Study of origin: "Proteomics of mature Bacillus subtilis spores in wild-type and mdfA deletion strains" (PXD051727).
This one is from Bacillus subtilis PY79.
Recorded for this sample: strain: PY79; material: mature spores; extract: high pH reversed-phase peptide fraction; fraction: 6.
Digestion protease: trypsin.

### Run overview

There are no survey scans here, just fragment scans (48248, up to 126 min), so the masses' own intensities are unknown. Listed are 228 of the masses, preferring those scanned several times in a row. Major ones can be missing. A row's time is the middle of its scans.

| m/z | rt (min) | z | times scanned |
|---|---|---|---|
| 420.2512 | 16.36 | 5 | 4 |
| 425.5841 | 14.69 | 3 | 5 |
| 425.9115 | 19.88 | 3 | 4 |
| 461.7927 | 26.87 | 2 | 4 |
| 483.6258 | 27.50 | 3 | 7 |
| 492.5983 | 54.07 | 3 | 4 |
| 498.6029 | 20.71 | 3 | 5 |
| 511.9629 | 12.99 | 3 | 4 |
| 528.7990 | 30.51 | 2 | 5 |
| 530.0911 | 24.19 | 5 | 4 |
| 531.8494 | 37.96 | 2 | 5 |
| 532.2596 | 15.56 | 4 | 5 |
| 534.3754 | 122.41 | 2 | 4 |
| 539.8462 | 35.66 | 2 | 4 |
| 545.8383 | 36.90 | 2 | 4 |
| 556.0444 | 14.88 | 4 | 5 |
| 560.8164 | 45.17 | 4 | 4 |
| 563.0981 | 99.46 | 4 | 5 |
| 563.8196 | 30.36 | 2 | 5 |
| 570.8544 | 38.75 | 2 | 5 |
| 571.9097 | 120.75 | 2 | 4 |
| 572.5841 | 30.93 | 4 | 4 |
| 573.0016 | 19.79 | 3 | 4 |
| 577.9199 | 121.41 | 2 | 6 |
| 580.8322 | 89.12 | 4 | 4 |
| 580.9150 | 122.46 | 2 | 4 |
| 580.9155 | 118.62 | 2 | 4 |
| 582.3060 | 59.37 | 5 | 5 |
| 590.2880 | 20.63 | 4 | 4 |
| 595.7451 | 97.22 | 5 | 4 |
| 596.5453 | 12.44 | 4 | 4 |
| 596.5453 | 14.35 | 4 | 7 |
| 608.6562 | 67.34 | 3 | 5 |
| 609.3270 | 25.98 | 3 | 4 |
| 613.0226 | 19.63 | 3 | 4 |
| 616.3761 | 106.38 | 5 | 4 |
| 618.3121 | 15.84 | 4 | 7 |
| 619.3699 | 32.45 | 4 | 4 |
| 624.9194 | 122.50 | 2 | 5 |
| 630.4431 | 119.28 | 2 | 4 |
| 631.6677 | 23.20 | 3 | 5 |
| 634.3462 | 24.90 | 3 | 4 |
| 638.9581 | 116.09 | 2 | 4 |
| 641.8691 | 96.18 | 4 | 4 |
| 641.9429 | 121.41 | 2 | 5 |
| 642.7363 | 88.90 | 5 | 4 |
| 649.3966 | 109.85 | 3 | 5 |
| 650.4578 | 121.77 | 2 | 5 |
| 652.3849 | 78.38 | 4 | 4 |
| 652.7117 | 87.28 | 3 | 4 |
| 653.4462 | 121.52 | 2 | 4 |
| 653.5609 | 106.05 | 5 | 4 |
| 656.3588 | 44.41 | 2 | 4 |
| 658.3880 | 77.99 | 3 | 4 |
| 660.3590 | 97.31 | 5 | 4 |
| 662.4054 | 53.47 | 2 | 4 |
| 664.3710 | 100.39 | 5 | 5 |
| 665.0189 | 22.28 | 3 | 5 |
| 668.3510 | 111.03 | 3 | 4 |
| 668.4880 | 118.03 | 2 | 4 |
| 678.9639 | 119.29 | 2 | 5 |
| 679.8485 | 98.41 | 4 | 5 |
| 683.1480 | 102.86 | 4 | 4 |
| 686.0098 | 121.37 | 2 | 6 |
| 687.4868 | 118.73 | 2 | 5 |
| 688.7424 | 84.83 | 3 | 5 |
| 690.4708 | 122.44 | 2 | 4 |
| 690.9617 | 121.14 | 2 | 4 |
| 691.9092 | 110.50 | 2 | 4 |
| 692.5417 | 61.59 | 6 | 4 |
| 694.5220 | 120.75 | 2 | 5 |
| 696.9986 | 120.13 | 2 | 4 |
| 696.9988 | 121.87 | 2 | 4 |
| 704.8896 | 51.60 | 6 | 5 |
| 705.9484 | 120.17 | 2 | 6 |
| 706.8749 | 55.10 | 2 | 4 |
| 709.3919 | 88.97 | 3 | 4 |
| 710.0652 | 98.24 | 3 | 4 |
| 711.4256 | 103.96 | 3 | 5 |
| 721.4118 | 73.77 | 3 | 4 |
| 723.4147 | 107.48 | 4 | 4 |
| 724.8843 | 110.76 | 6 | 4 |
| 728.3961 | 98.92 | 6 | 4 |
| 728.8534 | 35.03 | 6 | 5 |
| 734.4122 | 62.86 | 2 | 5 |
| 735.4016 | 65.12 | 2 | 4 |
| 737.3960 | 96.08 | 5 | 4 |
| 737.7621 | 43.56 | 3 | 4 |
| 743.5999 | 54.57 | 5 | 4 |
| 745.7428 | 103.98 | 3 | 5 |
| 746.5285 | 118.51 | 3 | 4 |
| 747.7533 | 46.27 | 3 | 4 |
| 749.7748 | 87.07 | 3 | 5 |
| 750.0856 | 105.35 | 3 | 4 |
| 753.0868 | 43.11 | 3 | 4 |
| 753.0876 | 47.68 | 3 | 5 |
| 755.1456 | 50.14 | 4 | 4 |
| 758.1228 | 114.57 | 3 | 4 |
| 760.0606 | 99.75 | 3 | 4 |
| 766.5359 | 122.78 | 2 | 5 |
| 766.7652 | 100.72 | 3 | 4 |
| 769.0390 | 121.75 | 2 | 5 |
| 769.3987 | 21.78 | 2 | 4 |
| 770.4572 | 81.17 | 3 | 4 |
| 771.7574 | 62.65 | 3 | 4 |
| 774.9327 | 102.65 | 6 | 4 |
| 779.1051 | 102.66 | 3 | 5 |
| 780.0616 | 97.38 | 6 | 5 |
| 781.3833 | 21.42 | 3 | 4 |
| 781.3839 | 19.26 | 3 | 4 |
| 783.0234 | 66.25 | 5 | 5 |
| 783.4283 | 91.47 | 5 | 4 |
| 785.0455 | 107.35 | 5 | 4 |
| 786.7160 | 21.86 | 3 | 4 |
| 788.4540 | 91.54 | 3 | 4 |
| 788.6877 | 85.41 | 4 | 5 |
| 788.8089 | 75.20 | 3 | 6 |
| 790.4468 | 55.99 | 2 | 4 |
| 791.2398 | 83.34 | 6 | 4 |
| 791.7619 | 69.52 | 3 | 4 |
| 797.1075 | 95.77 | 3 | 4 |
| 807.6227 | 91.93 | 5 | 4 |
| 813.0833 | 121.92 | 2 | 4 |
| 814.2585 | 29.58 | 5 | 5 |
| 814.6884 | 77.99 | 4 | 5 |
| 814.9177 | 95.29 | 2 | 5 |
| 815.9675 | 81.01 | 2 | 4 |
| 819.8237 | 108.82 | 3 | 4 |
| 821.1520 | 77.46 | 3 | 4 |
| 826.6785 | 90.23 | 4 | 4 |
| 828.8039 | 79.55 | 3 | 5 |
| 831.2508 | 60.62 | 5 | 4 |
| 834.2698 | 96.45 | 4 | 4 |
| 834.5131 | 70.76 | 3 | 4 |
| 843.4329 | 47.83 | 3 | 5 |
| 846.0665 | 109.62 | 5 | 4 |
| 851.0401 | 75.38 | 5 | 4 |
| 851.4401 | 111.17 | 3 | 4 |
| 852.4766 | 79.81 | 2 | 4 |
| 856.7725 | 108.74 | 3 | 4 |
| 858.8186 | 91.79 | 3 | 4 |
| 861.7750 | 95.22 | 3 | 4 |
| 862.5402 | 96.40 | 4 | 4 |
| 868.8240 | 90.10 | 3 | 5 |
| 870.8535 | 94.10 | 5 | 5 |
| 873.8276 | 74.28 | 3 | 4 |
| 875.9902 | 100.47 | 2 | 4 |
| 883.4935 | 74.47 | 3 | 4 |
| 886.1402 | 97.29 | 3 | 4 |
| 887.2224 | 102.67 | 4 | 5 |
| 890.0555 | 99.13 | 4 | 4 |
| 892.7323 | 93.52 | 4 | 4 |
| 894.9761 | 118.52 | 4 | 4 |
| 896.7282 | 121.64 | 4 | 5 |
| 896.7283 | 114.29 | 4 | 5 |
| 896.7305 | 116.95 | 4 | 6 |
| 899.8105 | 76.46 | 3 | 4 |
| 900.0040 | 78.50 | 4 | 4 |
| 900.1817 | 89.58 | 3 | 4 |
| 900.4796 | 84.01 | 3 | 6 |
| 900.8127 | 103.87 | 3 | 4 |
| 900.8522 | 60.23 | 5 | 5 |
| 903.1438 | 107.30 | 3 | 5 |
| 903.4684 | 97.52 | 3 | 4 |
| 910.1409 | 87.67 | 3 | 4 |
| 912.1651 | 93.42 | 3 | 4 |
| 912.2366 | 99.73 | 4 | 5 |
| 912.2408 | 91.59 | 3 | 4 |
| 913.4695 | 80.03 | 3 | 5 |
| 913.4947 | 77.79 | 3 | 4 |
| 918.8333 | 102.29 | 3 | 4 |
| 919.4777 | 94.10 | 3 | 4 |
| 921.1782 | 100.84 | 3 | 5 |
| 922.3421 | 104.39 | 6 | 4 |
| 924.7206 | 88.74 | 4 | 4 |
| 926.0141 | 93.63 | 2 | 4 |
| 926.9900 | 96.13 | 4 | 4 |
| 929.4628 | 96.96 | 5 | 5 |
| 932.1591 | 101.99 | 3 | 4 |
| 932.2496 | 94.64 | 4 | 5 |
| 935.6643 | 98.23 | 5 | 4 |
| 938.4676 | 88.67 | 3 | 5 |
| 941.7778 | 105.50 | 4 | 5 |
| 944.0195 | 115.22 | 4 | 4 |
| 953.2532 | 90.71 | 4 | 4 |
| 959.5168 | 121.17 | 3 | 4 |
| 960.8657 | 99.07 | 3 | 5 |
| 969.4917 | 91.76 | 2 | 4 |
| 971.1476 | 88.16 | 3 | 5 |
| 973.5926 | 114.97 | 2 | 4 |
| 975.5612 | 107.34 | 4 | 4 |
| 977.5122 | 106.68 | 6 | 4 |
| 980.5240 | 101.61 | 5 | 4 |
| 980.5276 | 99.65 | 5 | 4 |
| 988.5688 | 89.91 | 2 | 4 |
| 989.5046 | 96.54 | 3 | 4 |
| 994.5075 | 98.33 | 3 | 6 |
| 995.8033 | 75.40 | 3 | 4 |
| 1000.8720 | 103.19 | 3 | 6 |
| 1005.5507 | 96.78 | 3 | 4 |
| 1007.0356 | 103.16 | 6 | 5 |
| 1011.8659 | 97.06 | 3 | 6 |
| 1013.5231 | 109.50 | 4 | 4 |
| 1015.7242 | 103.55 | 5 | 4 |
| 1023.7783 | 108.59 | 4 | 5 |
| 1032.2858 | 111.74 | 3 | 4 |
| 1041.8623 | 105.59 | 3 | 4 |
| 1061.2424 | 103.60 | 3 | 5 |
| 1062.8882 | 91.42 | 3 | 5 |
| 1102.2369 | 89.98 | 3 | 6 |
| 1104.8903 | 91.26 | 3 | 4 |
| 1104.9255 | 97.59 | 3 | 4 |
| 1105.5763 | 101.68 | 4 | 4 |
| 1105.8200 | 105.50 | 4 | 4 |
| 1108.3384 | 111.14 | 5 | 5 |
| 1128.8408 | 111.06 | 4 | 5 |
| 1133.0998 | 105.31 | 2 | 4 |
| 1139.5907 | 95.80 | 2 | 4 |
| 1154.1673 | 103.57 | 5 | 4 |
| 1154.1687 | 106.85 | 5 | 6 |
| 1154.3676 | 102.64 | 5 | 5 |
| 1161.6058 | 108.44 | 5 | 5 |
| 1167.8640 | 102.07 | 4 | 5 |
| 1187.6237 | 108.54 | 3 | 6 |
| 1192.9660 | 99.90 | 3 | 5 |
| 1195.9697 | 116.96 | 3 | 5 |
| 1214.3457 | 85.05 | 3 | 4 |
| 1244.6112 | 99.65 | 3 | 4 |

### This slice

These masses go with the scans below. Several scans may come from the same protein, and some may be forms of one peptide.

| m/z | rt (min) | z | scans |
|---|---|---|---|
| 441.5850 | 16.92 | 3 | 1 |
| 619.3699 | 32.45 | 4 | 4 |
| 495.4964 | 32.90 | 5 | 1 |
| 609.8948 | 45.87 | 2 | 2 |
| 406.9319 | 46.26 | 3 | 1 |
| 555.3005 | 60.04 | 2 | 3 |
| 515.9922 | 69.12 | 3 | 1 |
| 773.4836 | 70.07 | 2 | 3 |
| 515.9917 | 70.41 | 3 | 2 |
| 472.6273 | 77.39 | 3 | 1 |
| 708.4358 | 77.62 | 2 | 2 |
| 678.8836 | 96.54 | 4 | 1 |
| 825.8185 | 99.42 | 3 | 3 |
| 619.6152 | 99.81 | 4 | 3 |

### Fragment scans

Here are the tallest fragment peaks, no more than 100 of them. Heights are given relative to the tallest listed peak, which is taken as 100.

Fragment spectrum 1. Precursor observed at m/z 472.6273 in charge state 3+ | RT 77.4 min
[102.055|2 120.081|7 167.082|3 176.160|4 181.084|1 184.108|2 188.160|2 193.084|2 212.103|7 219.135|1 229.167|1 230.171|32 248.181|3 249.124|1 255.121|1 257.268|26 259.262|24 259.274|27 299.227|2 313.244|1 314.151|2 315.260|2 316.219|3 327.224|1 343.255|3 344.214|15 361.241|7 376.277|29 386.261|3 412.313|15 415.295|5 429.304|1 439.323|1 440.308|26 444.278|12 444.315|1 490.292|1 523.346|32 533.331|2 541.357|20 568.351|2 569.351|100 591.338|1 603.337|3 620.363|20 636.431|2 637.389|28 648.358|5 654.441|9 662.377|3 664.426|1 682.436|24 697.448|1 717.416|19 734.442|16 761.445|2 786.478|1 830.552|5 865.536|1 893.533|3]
Call: (tmt)-PIELPNFK(tmt)
Conf.: firm
Explained peaks: E immonium = 102.06 | F immonium = 120.08 | int. PN-CO = 184.11 | int. PN = 212.10 | cleaved tag = 230.17 | a1 = 299.23 | b1 = 327.22 | y1 = 376.28 | a2 = 412.31 | b2 = 440.31 | y2 = 523.35 | a3 = 541.36 | b3 = 569.35 | y3-NH3 = 620.36 | y3 = 637.39 | a4 = 654.44 | b4-H2O = 664.43 | b4 = 682.44 | y4-NH3 = 717.42 | y4 = 734.44 | a6 = 865.54 | b6 = 893.53

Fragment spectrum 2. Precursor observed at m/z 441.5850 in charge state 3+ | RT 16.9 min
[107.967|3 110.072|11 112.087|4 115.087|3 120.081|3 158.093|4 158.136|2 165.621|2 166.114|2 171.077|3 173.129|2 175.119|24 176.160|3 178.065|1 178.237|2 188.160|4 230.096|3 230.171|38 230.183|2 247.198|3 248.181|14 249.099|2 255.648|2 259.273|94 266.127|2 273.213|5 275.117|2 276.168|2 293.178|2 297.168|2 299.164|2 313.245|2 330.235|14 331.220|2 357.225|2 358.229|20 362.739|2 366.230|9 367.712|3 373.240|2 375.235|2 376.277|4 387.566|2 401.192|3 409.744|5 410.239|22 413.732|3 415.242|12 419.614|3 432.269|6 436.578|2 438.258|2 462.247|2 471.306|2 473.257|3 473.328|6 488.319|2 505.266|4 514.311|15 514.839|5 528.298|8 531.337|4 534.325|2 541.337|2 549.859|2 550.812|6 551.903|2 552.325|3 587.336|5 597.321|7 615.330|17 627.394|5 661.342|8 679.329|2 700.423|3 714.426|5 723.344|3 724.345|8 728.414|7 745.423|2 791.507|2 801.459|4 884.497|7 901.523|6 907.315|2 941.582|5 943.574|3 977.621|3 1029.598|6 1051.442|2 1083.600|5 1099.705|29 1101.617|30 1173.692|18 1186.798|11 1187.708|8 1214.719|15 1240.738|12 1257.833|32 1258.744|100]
Call: (tmt)-QM(ox)SSLVTRR
Conf.: firm
Explained peaks: R-NH3 immonium = 112.09 | y1-NH3 = 158.09 | y2++ = 166.11 | y1 = 175.12 | cleaved tag = 230.17 | a1 = 330.24 | y2 = 331.22 | y6-H2O++ = 357.23 | b1 = 358.23 | y6++ = 366.23 | y7++ = 409.74 | y3-NH3 = 415.24 | y3 = 432.27 | b2 = 505.27 | y4-NH3 = 514.31 | b3-CH4SO = 528.30 | y4 = 531.34 | b4-CH4SO = 615.33 | y5-NH3 = 627.39 | b4 = 679.33 | y6-NH3 = 714.43 | b5-CH4SO = 728.41 | y7-NH3 = 801.46 | y8-CH4SO = 901.52

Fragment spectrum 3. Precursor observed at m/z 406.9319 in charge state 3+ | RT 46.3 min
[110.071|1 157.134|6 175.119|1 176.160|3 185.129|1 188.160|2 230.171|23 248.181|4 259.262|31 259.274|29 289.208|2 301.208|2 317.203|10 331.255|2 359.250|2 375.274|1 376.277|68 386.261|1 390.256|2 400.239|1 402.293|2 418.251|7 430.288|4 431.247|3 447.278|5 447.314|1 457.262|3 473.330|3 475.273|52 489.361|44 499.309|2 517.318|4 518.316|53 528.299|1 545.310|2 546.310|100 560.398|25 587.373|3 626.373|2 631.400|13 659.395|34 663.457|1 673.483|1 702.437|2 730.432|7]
Call: (tmt)-STGALALK(tmt)
Conf.: firm
Explained peaks: int. AL-CO = 157.13 | int. AL = 185.13 | cleaved tag = 230.17 | a1 = 289.21 | b1 = 317.20 | y1-NH3 = 359.25 | y1 = 376.28 | a2 = 390.26 | b2-H2O = 400.24 | b2 = 418.25 | a3 = 447.28 | b3-H2O = 457.26 | b3 = 475.27 | y2 = 489.36 | a4 = 518.32 | b4-H2O = 528.30 | b4 = 546.31 | y3 = 560.40 | a5 = 631.40 | b5 = 659.40 | y4 = 673.48 | a6 = 702.44 | b6 = 730.43

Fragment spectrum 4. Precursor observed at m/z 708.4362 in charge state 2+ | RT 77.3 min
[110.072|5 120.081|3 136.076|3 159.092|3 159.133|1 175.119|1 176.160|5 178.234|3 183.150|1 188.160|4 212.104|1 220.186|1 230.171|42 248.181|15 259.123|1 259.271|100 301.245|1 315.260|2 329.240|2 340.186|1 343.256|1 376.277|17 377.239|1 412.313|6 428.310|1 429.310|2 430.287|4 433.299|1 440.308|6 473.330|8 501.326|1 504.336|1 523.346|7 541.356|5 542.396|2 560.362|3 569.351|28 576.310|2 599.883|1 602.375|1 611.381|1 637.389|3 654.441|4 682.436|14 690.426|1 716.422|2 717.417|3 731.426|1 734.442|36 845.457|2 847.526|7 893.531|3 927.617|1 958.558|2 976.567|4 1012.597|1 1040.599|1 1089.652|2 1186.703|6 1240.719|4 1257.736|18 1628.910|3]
The same neutral mass as scan 1, in a different charge state and at about the same time. The peaks in common include scan 1's b2, b3, b4, b6, y1, y2, y3 and y4.
Call: (tmt)-PIELPNFK(tmt)
Conf.: firm
Explained peaks: F immonium = 120.08 | cleaved tag = 230.17 | int. ELP = 340.19 | y1 = 376.28 | a2 = 412.31 | b2 = 440.31 | y2 = 523.35 | a3 = 541.36 | b3 = 569.35 | y3 = 637.39 | a4 = 654.44 | b4 = 682.44 | y4-NH3 = 717.42 | y4 = 734.44 | y5 = 847.53 | b6 = 893.53 | y6-H2O = 958.56 | y6 = 976.57 | b7 = 1040.60 | y7 = 1089.65

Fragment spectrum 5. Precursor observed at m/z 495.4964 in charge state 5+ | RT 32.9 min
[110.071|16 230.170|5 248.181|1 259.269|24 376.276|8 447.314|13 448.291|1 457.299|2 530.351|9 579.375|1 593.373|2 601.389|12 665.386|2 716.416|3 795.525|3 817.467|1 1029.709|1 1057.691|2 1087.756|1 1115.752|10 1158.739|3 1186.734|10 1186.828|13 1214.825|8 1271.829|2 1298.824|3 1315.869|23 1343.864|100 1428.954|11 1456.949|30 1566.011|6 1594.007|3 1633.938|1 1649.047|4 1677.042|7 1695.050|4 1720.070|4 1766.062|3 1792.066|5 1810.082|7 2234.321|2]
Call: (tmt)-K(tmt)K(tmt)GNVEIHTNAM(ox)AK(tmt)
Conf.: good
Explained peaks: H immonium = 110.07 | cleaved tag = 230.17 | y1 = 376.28 | y2 = 447.31 | y3-CH4SO = 530.35 | y4-CH4SO = 601.39 | y4 = 665.39 | a4 = 1087.76 | b4 = 1115.75 | a5 = 1186.83 | b5 = 1214.83 | a6 = 1315.87 | b6 = 1343.86 | a7 = 1428.95 | b7 = 1456.95 | a8 = 1566.01 | b8 = 1594.01 | b9-H2O = 1677.04 | b9 = 1695.05 | b10-NH3 = 1792.07

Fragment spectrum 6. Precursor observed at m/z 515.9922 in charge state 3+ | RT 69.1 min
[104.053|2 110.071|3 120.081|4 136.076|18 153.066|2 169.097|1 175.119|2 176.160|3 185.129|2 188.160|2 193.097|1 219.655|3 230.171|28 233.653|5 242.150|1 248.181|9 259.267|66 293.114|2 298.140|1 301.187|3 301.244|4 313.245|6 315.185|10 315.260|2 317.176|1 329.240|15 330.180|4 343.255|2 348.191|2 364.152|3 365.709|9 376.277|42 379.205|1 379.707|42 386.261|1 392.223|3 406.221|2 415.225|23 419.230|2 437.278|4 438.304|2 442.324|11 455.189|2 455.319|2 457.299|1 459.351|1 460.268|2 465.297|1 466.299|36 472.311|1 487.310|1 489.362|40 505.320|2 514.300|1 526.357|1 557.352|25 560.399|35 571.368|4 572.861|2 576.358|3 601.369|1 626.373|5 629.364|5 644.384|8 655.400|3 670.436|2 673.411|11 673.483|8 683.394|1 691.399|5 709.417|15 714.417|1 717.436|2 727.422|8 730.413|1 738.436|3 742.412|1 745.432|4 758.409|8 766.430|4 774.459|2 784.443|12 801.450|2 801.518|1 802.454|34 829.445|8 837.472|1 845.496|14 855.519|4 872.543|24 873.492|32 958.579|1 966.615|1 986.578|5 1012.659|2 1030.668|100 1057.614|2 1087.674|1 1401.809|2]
Against scan 3, this peptide measures about 327.18 Da heavier. The peaks in common include that scan's y1, y2, y3 and y4. Moved by the same mass: that scan's b1 to 644.38 (b4 here), b2 to 745.43 (b5 here), b3 to 802.45 (b6 here), b4 to 873.49 (b7 here), b5 to 986.58 (b8 here).
Call: (tmt)-VLN(deam)STGALALK(tmt)
Conf.: firm
Explained peaks: cleaved tag = 230.17 | int. GAL = 242.15 | a1 = 301.24 | b1 = 329.24 | y1 = 376.28 | b2 = 442.32 | y2 = 489.36 | b3 = 557.35 | y3 = 560.40 | b4-H2O = 626.37 | b4 = 644.38 | y4 = 673.48 | a5 = 717.44 | b5-H2O = 727.42 | b5 = 745.43 | a6 = 774.46 | b6-H2O = 784.44 | b6 = 802.45 | a7 = 845.50 | b7 = 873.49 | a8 = 958.58 | b8 = 986.58 | b9 = 1057.61

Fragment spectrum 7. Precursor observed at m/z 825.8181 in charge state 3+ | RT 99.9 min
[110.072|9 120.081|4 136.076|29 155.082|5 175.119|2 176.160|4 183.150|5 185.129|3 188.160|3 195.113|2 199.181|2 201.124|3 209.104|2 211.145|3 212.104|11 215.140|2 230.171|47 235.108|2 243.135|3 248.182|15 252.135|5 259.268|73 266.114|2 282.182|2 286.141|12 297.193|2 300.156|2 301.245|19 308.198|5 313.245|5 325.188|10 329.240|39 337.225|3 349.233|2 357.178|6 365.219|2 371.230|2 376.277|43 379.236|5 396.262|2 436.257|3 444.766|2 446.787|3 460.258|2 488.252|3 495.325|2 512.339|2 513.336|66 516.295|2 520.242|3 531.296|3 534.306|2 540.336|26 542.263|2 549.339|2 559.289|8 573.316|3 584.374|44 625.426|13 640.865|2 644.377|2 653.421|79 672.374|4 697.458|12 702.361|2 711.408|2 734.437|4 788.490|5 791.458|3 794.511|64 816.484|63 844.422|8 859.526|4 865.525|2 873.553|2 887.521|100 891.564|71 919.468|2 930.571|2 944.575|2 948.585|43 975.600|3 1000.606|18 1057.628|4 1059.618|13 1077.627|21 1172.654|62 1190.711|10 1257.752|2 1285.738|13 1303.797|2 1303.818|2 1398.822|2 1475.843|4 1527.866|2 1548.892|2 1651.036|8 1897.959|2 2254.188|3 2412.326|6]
Call: (tmt)-VPNIYAIGDIIEGPPLAHK(tmt)
Conf.: firm
Explained peaks: H immonium = 110.07 | Y immonium = 136.08 | int. GP = 155.08 | int. PL-CO = 183.15 | int. AI = 185.13 | int. PP = 195.11 | int. AH = 209.10 | int. PL = 211.15 | int. PN = 212.10 | int. IE-CO = 215.14 | cleaved tag = 230.17 | int. YA = 235.11 | int. IE = 243.14 | int. GPP = 252.14 | int. PLA = 282.18 | int. IGD = 286.14 | int. IEG = 300.16 | a1 = 301.25 | int. PPL = 308.20 | int. PNI = 325.19 | b1 = 329.24 | y4++ = 349.23 | int. AIGD = 357.18 | int. GPPL = 365.22 | y1 = 376.28 | int. PPLA = 379.24 | int. PNIY = 488.25 | y2-H2O = 495.33 | a3 = 512.34 | y2 = 513.34 | int. PPLAH = 516.30 | b3 = 540.34 | int. PNIYA = 559.29 | y3 = 584.37 | a4 = 625.43 | b4 = 653.42 | int. PNIYAI = 672.37 | y4 = 697.46 | a5 = 788.49 | y5 = 794.51 | b5 = 816.48 | a6 = 859.53 | b6 = 887.52 | y6 = 891.56 | y7 = 948.59 | b7 = 1000.61 | b8 = 1057.63 | y8-H2O = 1059.62 | y8 = 1077.63 | b9 = 1172.65 | y9 = 1190.71 | a10 = 1257.75 | b10 = 1285.74 | y10 = 1303.80 | b11 = 1398.82 | y12 = 1475.84 | b12 = 1527.87

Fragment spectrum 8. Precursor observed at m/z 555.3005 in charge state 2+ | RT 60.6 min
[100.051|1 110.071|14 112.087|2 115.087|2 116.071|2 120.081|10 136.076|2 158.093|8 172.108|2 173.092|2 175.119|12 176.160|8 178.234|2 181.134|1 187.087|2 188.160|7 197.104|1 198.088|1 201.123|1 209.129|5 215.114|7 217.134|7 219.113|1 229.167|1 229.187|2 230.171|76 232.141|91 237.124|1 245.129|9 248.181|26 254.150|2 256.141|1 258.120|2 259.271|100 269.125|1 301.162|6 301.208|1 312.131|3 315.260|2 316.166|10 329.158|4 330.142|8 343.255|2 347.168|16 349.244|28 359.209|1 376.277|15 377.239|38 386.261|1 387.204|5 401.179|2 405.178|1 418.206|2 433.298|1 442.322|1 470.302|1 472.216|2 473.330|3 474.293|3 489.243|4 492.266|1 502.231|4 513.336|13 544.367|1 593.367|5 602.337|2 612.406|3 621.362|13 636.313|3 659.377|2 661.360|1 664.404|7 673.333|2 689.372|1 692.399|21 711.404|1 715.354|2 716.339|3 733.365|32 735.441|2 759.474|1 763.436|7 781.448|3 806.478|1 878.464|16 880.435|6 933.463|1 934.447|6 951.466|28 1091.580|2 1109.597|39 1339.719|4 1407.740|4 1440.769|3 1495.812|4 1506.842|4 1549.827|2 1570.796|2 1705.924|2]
Call: (tmt)-FPFAAN(deam)GR
Conf.: firm
Explained peaks: R-NH3 immonium = 112.09 | F immonium = 120.08 | y1-NH3 = 158.09 | y1 = 175.12 | y2-NH3 = 215.11 | int. PF-CO = 217.13 | int. FA = 219.11 | cleaved tag = 230.17 | y2 = 232.14 | int. PF = 245.13 | int. PFA = 316.17 | y3-H2O = 329.16 | y3-NH3 = 330.14 | y3 = 347.17 | a1 = 349.24 | b1 = 377.24 | int. PFAA = 387.20 | y4-NH3 = 401.18 | int. FAAN(deam) = 405.18 | y4 = 418.21 | y5-NH3 = 472.22 | b2 = 474.29 | y5 = 489.24 | int. PFAAN(deam) = 502.23 | a3 = 593.37 | b3 = 621.36 | y6 = 636.31 | a4 = 664.40 | b4 = 692.40 | y7-NH3 = 716.34 | y7 = 733.37 | a5 = 735.44 | b5 = 763.44 | b6 = 878.46 | parent = 1109.60

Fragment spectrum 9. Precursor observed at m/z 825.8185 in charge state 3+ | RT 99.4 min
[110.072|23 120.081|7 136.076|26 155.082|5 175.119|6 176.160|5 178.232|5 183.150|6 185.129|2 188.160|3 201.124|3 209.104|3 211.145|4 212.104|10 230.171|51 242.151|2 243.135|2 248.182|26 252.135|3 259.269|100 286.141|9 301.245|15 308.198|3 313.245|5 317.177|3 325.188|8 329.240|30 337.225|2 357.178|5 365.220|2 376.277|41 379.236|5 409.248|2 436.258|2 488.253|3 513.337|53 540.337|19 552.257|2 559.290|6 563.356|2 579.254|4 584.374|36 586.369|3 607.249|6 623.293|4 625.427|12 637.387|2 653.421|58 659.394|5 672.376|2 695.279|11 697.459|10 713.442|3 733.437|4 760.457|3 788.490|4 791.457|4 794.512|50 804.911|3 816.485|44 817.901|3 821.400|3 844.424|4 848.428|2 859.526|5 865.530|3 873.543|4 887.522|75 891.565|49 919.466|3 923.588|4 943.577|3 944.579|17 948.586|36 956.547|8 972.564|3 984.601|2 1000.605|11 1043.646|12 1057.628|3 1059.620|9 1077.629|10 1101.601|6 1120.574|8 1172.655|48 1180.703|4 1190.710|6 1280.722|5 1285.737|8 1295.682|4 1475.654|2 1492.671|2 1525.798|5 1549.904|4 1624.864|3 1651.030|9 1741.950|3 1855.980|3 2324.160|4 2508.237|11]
Same precursor as scan 7. The peaks in common include that scan's y2, y3, y4, y5, y6, y7, y8 and y9.
Call: (tmt)-VPNIYAIGDIIEGPPLAHK(tmt)
Conf.: firm
Explained peaks: H immonium = 110.07 | Y immonium = 136.08 | int. GP = 155.08 | int. PL-CO = 183.15 | int. AI = 185.13 | int. AH = 209.10 | int. PL = 211.15 | int. PN = 212.10 | cleaved tag = 230.17 | int. AIG = 242.15 | int. IE = 243.14 | int. GPP = 252.14 | int. IGD = 286.14 | a1 = 301.25 | int. PPL = 308.20 | int. PNI = 325.19 | b1 = 329.24 | int. AIGD = 357.18 | int. GPPL = 365.22 | y1 = 376.28 | int. PPLA = 379.24 | int. PNIY = 488.25 | y2 = 513.34 | b3 = 540.34 | int. PNIYA = 559.29 | y3 = 584.37 | a4 = 625.43 | b4 = 653.42 | int. PNIYAI = 672.38 | y4 = 697.46 | a5 = 788.49 | y5 = 794.51 | b5 = 816.49 | a6 = 859.53 | b6 = 887.52 | y6 = 891.57 | y7 = 948.59 | b7 = 1000.61 | b8 = 1057.63 | y8-H2O = 1059.62 | y8 = 1077.63 | b9 = 1172.66 | y9 = 1190.71 | b10 = 1285.74

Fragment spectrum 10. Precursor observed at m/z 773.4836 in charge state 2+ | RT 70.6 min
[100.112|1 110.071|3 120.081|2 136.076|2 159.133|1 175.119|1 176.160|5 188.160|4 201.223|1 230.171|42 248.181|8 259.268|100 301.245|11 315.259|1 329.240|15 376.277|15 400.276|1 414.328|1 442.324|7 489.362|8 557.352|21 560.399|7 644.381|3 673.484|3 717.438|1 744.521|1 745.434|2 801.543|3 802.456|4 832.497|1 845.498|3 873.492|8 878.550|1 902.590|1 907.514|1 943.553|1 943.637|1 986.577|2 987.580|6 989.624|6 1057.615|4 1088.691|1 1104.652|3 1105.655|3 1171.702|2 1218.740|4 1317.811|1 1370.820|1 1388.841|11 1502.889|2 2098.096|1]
Same neutral mass as scan 6, in a different charge state. The peaks in common include scan 6's b6, b7, b8, b9, y1, y2, y3 and y4.
Call: (tmt)-VLN(deam)STGALALK(tmt)
Conf.: firm
Explained peaks: cleaved tag = 230.17 | a1 = 301.25 | b1 = 329.24 | y1 = 376.28 | a2 = 414.33 | b2 = 442.32 | y2 = 489.36 | b3 = 557.35 | y3 = 560.40 | b4 = 644.38 | y4 = 673.48 | a5 = 717.44 | y5 = 744.52 | b5 = 745.43 | y6 = 801.54 | b6 = 802.46 | a7 = 845.50 | b7 = 873.49 | y7 = 902.59 | b8 = 986.58 | y8 = 989.62 | b9 = 1057.62 | y9 = 1104.65 | y9 iso1 = 1105.66

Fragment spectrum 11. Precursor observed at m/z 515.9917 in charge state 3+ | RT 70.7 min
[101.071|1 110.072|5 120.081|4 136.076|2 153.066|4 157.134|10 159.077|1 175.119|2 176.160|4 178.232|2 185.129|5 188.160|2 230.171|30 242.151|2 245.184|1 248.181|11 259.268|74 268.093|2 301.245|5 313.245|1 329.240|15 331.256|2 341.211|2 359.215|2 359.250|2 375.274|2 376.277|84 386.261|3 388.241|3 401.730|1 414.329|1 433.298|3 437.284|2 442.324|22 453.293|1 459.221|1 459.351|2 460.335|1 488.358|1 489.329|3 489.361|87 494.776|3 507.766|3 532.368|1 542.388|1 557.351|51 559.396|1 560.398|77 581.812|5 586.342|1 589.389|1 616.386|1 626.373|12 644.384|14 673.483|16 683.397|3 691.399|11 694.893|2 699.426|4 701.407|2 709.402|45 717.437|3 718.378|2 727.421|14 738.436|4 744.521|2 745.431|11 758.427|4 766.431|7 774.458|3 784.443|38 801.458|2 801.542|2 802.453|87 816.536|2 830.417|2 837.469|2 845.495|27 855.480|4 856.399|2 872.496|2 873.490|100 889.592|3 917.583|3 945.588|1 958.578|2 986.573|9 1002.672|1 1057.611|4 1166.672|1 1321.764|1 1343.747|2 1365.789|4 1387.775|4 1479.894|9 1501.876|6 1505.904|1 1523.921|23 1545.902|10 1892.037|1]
The same neutral mass as scan 10, in a different charge state and at about the same time. Recurring here: scan 10's b8, b9, y1, y2, y3, y4, y5 and y6.
Call: (tmt)-VLN(deam)STGALALK(tmt)
Conf.: firm
Explained peaks: int. AL-CO = 157.13 | int. TG = 159.08 | int. AL = 185.13 | cleaved tag = 230.17 | int. GAL = 242.15 | y2++ = 245.18 | a1 = 301.25 | b1 = 329.24 | y1-NH3 = 359.25 | y1 = 376.28 | a2 = 414.33 | b2 = 442.32 | y2 = 489.36 | y3-H2O = 542.39 | b3 = 557.35 | y3 = 560.40 | a4 = 616.39 | b4-H2O = 626.37 | b4 = 644.38 | y4 = 673.48 | a5 = 717.44 | b5-H2O = 727.42 | y5 = 744.52 | b5 = 745.43 | a6 = 774.46 | b6-H2O = 784.44 | y6 = 801.54 | b6 = 802.45 | a7 = 845.50 | b7-H2O = 855.48 | b7 = 873.49 | a8 = 958.58 | b8 = 986.57 | b9 = 1057.61

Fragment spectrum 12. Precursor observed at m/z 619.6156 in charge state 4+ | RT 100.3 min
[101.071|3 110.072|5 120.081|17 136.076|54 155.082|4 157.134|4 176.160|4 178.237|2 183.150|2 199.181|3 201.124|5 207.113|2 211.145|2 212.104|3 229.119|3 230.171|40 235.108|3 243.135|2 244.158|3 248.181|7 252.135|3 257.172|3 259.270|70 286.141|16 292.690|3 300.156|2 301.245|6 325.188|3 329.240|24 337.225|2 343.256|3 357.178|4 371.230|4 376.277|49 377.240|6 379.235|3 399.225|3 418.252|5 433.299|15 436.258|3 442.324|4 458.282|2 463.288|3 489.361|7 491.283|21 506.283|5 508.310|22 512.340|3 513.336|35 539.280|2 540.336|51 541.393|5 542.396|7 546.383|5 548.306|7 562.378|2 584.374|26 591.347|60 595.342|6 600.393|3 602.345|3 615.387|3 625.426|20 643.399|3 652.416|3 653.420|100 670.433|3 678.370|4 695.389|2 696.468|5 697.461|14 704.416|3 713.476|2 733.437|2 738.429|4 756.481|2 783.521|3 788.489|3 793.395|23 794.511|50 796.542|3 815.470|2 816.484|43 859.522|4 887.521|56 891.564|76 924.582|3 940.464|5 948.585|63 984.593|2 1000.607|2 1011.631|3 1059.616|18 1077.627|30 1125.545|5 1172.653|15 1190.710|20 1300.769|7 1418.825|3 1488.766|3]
Same neutral mass as scan 9, in a different charge state. The peaks in common include that scan's y2, y3, y4, y5, y6, y7, y8 and y9.
Call: (tmt)-VPNIYAIGDIIEGPPLAHK(tmt)
Conf.: firm
Explained peaks: H immonium = 110.07 | Y immonium = 136.08 | int. GP = 155.08 | int. PL-CO = 183.15 | int. DI-CO = 201.12 | int. YA-CO = 207.11 | int. PL = 211.15 | int. PN = 212.10 | int. DI = 229.12 | cleaved tag = 230.17 | int. YA = 235.11 | int. IE = 243.14 | int. GPP = 252.14 | y2++ = 257.17 | int. IGD = 286.14 | y3++ = 292.69 | int. IEG = 300.16 | a1 = 301.25 | int. PNI = 325.19 | b1 = 329.24 | int. AIGD = 357.18 | y1 = 376.28 | int. PPLA = 379.24 | int. IGDI = 399.23 | a3 = 512.34 | y2 = 513.34 | b3 = 540.34 | y3 = 584.37 | a4 = 625.43 | y10-H2O++ = 643.40 | b4 = 653.42 | y4 = 697.46 | y12++ = 738.43 | a5 = 788.49 | y5 = 794.51 | b5 = 816.48 | a6 = 859.52 | b6 = 887.52 | y6 = 891.56 | y7 = 948.59 | b7 = 1000.61 | y8-H2O = 1059.62 | y8 = 1077.63 | b9 = 1172.65 | y9 = 1190.71 | y11 = 1418.83

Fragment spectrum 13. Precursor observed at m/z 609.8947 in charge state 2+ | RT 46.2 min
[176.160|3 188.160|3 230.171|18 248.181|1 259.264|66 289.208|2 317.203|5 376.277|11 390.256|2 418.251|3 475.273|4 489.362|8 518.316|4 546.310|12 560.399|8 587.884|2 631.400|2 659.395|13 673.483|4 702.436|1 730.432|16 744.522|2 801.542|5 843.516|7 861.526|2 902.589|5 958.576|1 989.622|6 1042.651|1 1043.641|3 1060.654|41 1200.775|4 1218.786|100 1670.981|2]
The same neutral mass as scan 3, in a different charge state and at about the same time. Recurring here: that scan's b3, b4, b5, b6, y1, y2, y3 and y4.
Call: (tmt)-STGALALK(tmt)
Conf.: firm
Explained peaks: cleaved tag = 230.17 | a1 = 289.21 | b1 = 317.20 | y1 = 376.28 | a2 = 390.26 | b2 = 418.25 | b3 = 475.27 | y2 = 489.36 | a4 = 518.32 | b4 = 546.31 | y3 = 560.40 | a5 = 631.40 | b5 = 659.40 | y4 = 673.48 | a6 = 702.44 | b6 = 730.43 | y5 = 744.52 | y6 = 801.54 | b7 = 843.52 | y7 = 902.59 | parent = 1218.79

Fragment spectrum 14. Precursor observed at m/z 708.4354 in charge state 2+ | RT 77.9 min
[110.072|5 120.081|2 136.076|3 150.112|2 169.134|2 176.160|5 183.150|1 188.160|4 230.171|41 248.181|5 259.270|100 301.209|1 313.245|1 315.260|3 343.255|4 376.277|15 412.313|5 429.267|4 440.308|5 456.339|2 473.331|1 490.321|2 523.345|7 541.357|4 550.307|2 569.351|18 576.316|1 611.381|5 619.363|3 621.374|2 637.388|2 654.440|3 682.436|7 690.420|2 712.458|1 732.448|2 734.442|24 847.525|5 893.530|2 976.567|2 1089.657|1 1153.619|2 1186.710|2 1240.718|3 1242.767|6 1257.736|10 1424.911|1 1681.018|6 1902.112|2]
Same precursor as scan 4. The peaks in common include scan 4's b6, y1, y2, y3, y4, y5, y6 and y7.
Call: (tmt)-PIELPNFK(tmt)
Conf.: firm
Explained peaks: F immonium = 120.08 | cleaved tag = 230.17 | y1 = 376.28 | a2 = 412.31 | b2 = 440.31 | y2 = 523.35 | a3 = 541.36 | b3 = 569.35 | y3 = 637.39 | a4 = 654.44 | b4 = 682.44 | y4 = 734.44 | y5 = 847.53 | b6 = 893.53 | y6 = 976.57 | y7 = 1089.66

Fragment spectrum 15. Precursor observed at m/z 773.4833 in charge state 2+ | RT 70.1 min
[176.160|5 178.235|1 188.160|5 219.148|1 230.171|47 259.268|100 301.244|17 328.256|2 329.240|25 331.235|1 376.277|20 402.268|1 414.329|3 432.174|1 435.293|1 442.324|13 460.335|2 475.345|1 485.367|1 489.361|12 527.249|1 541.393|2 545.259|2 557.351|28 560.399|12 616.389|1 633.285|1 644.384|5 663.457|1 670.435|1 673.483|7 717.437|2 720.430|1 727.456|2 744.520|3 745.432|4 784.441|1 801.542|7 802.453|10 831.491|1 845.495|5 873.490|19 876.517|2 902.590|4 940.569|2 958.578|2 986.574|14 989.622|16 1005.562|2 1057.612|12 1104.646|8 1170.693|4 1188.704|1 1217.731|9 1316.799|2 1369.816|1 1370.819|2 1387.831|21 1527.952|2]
The same precursor as scan 10. Recurring here: that scan's y2, y3, y4, y5, y6, y7, y8 and y9.
Call: (tmt)-VLN(deam)STGALALK(tmt)
Conf.: firm
Explained peaks: cleaved tag = 230.17 | a1 = 301.24 | b1 = 329.24 | y1 = 376.28 | a2 = 414.33 | b2 = 442.32 | y2 = 489.36 | b3 = 557.35 | y3 = 560.40 | a4 = 616.39 | b4 = 644.38 | y4 = 673.48 | a5 = 717.44 | y5 = 744.52 | b5 = 745.43 | b6-H2O = 784.44 | y6 = 801.54 | b6 = 802.45 | a7 = 845.50 | b7 = 873.49 | y7 = 902.59 | a8 = 958.58 | b8 = 986.57 | y8 = 989.62 | b9 = 1057.61 | y9 = 1104.65 | b10 = 1170.69 | y10 = 1217.73

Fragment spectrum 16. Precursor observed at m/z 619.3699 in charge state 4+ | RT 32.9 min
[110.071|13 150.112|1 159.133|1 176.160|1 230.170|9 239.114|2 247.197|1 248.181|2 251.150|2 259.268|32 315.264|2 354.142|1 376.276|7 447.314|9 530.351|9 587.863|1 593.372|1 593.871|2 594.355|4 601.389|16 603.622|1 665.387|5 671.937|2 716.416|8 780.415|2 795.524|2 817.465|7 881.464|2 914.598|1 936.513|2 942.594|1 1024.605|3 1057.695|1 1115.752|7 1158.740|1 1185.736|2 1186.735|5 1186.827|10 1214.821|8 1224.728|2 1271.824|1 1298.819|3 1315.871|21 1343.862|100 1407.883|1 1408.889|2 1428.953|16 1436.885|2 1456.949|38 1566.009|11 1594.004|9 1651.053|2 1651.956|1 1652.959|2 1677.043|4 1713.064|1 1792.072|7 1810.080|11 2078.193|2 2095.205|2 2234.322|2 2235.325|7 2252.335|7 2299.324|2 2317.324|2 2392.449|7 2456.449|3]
Compared with scan 5, this peptide measures about 1.00 Da heavier. The peaks in common include that scan's b4, b5, b6, b7, b8, y1, y2 and y4.
Call: (tmt)-K(tmt)K(tmt)GNVEIHTN(deam)AM(ox)AK(tmt)
Conf.: firm
Explained peaks: H immonium = 110.07 | cleaved tag = 230.17 | int. HT = 239.11 | int. IH = 251.15 | int. HTN(deam) = 354.14 | y1 = 376.28 | y2 = 447.31 | y3-CH4SO = 530.35 | y3 = 594.36 | y4-CH4SO = 601.39 | y4 = 665.39 | y5-CH4SO = 716.42 | y5 = 780.42 | y6-CH4SO = 817.47 | y6 = 881.46 | b4 = 1115.75 | a5 = 1186.83 | b5 = 1214.82 | a6 = 1315.87 | b6 = 1343.86 | a7 = 1428.95 | b7 = 1456.95 | a8 = 1566.01 | b8 = 1594.00 | b9-H2O = 1677.04 | b10-H2O = 1792.07 | b10 = 1810.08

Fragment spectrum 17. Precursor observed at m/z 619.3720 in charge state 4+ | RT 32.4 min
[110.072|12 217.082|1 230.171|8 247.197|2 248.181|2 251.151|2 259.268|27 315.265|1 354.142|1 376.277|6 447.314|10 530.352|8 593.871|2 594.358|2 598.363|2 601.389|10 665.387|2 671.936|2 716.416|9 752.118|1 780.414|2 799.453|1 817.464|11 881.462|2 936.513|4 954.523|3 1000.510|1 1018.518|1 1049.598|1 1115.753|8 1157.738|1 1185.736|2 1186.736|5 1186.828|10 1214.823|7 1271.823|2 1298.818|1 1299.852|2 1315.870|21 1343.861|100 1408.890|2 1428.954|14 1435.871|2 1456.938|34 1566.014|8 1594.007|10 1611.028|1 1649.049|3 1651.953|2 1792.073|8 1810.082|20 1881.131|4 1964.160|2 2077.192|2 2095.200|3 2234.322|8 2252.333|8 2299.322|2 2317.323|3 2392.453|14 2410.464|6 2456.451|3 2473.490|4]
The same precursor as scan 16. Recurring here: scan 16's b7, b8, b10, y1, y2, y4, y5 and y6.
Call: (tmt)-K(tmt)K(tmt)GNVEIHTN(deam)AM(ox)AK(tmt)
Conf.: firm
Explained peaks: H immonium = 110.07 | int. TN(deam) = 217.08 | cleaved tag = 230.17 | int. IH = 251.15 | int. HTN(deam) = 354.14 | y1 = 376.28 | y2 = 447.31 | y3-CH4SO = 530.35 | y4-CH4SO = 601.39 | y4 = 665.39 | y5-CH4SO = 716.42 | y5 = 780.41 | y6-CH4SO = 817.46 | y6 = 881.46 | y7-CH4SO = 954.52 | y7-H2O = 1000.51 | y7 = 1018.52 | b4 = 1115.75 | a5 = 1186.83 | b5 = 1214.82 | a6 = 1315.87 | b6 = 1343.86 | a7 = 1428.95 | b7 = 1456.94 | a8 = 1566.01 | b8 = 1594.01 | b10-H2O = 1792.07 | b10 = 1810.08 | b11 = 1881.13 | b12-CH4SO = 1964.16

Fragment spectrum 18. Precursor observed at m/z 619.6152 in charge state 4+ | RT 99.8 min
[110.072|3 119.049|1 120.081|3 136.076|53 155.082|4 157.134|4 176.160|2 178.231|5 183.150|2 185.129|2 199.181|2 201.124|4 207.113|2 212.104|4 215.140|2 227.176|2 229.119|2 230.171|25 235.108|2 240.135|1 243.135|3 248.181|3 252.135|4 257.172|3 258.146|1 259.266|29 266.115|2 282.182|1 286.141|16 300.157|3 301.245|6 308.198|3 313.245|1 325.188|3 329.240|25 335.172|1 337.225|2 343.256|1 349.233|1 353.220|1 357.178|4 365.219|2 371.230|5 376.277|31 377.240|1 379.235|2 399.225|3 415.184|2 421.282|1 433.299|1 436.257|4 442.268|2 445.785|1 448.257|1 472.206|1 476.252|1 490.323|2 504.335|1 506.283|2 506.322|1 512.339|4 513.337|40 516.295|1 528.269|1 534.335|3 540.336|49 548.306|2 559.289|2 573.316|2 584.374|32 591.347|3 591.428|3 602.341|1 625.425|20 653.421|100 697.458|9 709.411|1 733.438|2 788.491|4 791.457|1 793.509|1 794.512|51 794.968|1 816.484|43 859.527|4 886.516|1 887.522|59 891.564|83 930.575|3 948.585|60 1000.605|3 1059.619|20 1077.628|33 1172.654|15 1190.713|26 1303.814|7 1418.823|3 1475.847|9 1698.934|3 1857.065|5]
The same neutral mass as scan 7, at another charge and at about the same time. Shared peaks include scan 7's y4, y4++, y5, y6, y7, y8, y9 and y12.
Call: (tmt)-VPNIYAIGDIIEGPPLAHK(tmt)
Conf.: firm
Explained peaks: H immonium = 110.07 | Y immonium = 136.08 | int. GP = 155.08 | int. AI-CO = 157.13 | int. AI = 185.13 | int. II-CO = 199.18 | int. DI-CO = 201.12 | int. YA-CO = 207.11 | int. PN = 212.10 | int. IE-CO = 215.14 | int. II = 227.18 | int. DI = 229.12 | cleaved tag = 230.17 | int. YA = 235.11 | int. IE = 243.14 | int. GPP = 252.14 | y2++ = 257.17 | int. PLA = 282.18 | int. IGD = 286.14 | int. IEG = 300.16 | a1 = 301.25 | int. PPL = 308.20 | int. PNI = 325.19 | b1 = 329.24 | y4++ = 349.23 | int. AIGD = 357.18 | int. GPPL = 365.22 | y1 = 376.28 | int. PPLA = 379.24 | int. IGDI = 399.23 | a3 = 512.34 | y2 = 513.34 | int. PPLAH = 516.30 | b3 = 540.34 | int. PNIYA = 559.29 | y3 = 584.37 | a4 = 625.43 | b4 = 653.42 | y4 = 697.46 | a5 = 788.49 | y5 = 794.51 | y13++ = 794.97 | b5 = 816.48 | a6 = 859.53 | b6 = 887.52 | y6 = 891.56 | y7 = 948.59 | b7 = 1000.61 | y8-H2O = 1059.62 | y8 = 1077.63 | b9 = 1172.65 | y9 = 1190.71 | y11 = 1418.82 | y12 = 1475.85

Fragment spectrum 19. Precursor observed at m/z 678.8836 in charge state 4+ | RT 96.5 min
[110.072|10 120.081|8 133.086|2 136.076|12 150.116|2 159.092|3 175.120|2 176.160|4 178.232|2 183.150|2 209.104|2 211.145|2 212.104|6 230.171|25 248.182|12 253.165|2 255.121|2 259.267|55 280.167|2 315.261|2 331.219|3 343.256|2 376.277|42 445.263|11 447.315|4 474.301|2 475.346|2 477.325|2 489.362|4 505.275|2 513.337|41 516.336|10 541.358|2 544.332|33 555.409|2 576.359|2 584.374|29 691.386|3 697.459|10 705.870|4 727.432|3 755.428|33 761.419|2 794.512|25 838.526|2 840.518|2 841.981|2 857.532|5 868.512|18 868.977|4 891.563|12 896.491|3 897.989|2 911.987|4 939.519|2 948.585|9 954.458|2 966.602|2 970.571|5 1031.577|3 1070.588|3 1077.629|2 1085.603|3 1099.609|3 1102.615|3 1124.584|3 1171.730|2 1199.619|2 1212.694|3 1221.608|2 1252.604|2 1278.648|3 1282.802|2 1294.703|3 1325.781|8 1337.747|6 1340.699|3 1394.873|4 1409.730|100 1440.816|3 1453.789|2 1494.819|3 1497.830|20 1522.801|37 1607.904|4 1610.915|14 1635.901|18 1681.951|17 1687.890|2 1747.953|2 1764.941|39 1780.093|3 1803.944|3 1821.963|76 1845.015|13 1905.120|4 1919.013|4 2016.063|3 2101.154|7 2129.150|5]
Relative to scan 9, the neutral mass is about 237.07 Da heavier. Shared peaks include scan 9's y1, y2, y3, y4, y5, y6, y7 and y8. Shifted by that mass: that scan's b9 to 1409.73 (b11 here), b10 to 1522.80 (b12 here).
Call: (tmt)-TNVPNIYAIGDIIEGPPLAHK(tmt) plus a sodium ion in place of a proton (+21.982 Da), site not determined
Conf.: good
Explained peaks: H immonium = 110.07 | Y immonium = 136.08 | int. PL-CO = 183.15 | int. AH = 209.10 | int. PL = 211.15 | int. PN = 212.10 | cleaved tag = 230.17 | b1 = 331.22 | y1 = 376.28 | b2 = 445.26 | y2 = 513.34 | a3 = 516.34 | b3 = 544.33 | y3 = 584.37 | y17+++ = 691.39 | y4 = 697.46 | a5 = 727.43 | b5 = 755.43 | y5 = 794.51 | a6 = 840.52 | b6 = 868.51 | y6 = 891.56 | y7 = 948.59 | b7 = 1031.58 | y8 = 1077.63 | b8 = 1102.62 | b11 = 1409.73 | y11 = 1440.82 | a12 = 1494.82 | y12 = 1497.83 | b12 = 1522.80 | a13 = 1607.90 | y13 = 1610.92 | b13 = 1635.90 | y14 = 1681.95 | b14 = 1764.94 | b15-H2O = 1803.94 | b15 = 1821.96 | y15 = 1845.02 | b16 = 1919.01 | b17 = 2016.06 | a18 = 2101.15 | b18 = 2129.15

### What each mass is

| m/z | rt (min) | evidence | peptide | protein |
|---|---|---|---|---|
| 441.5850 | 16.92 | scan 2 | (tmt)-QM(ox)SSLVTRR | pdhD |
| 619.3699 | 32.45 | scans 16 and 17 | (tmt)-K(tmt)K(tmt)GNVEIHTN(deam)AM(ox)AK(tmt) | pdhD |
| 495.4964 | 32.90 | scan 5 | (tmt)-K(tmt)K(tmt)GNVEIHTNAM(ox)AK(tmt) | pdhD |
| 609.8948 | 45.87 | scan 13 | (tmt)-STGALALK(tmt) | pdhD |
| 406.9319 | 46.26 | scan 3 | (tmt)-STGALALK(tmt) | pdhD |
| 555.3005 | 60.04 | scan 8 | (tmt)-FPFAAN(deam)GR | pdhD |
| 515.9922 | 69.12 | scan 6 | (tmt)-VLN(deam)STGALALK(tmt) | pdhD |
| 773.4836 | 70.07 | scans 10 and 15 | (tmt)-VLN(deam)STGALALK(tmt) | pdhD |
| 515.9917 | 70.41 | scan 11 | (tmt)-VLN(deam)STGALALK(tmt) | pdhD |
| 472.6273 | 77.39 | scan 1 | (tmt)-PIELPNFK(tmt) | pdhD |
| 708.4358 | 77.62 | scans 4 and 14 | (tmt)-PIELPNFK(tmt) | pdhD |
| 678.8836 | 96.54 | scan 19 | (tmt)-TNVPNIYAIGDIIEGPPLAHK(tmt) plus a sodium ion in place of a proton (+21.982 Da), site not determined | pdhD |
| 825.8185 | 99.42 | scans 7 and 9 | (tmt)-VPNIYAIGDIIEGPPLAHK(tmt) | pdhD |
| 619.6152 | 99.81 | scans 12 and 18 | (tmt)-VPNIYAIGDIIEGPPLAHK(tmt) | pdhD |

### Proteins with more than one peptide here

- Scans 1, 2, 3, 4, 5, 6, 7, 8, 9, 10, 11, 12, 13, 14, 15, 16, 17, 18 and 19: 8 peptides of Dihydrolipoyl dehydrogenase (pdhD, P21880). These scans cover residues 151-158, 163-173, 218-226, 229-242, 305-325 and 381-388 of its 470 residues.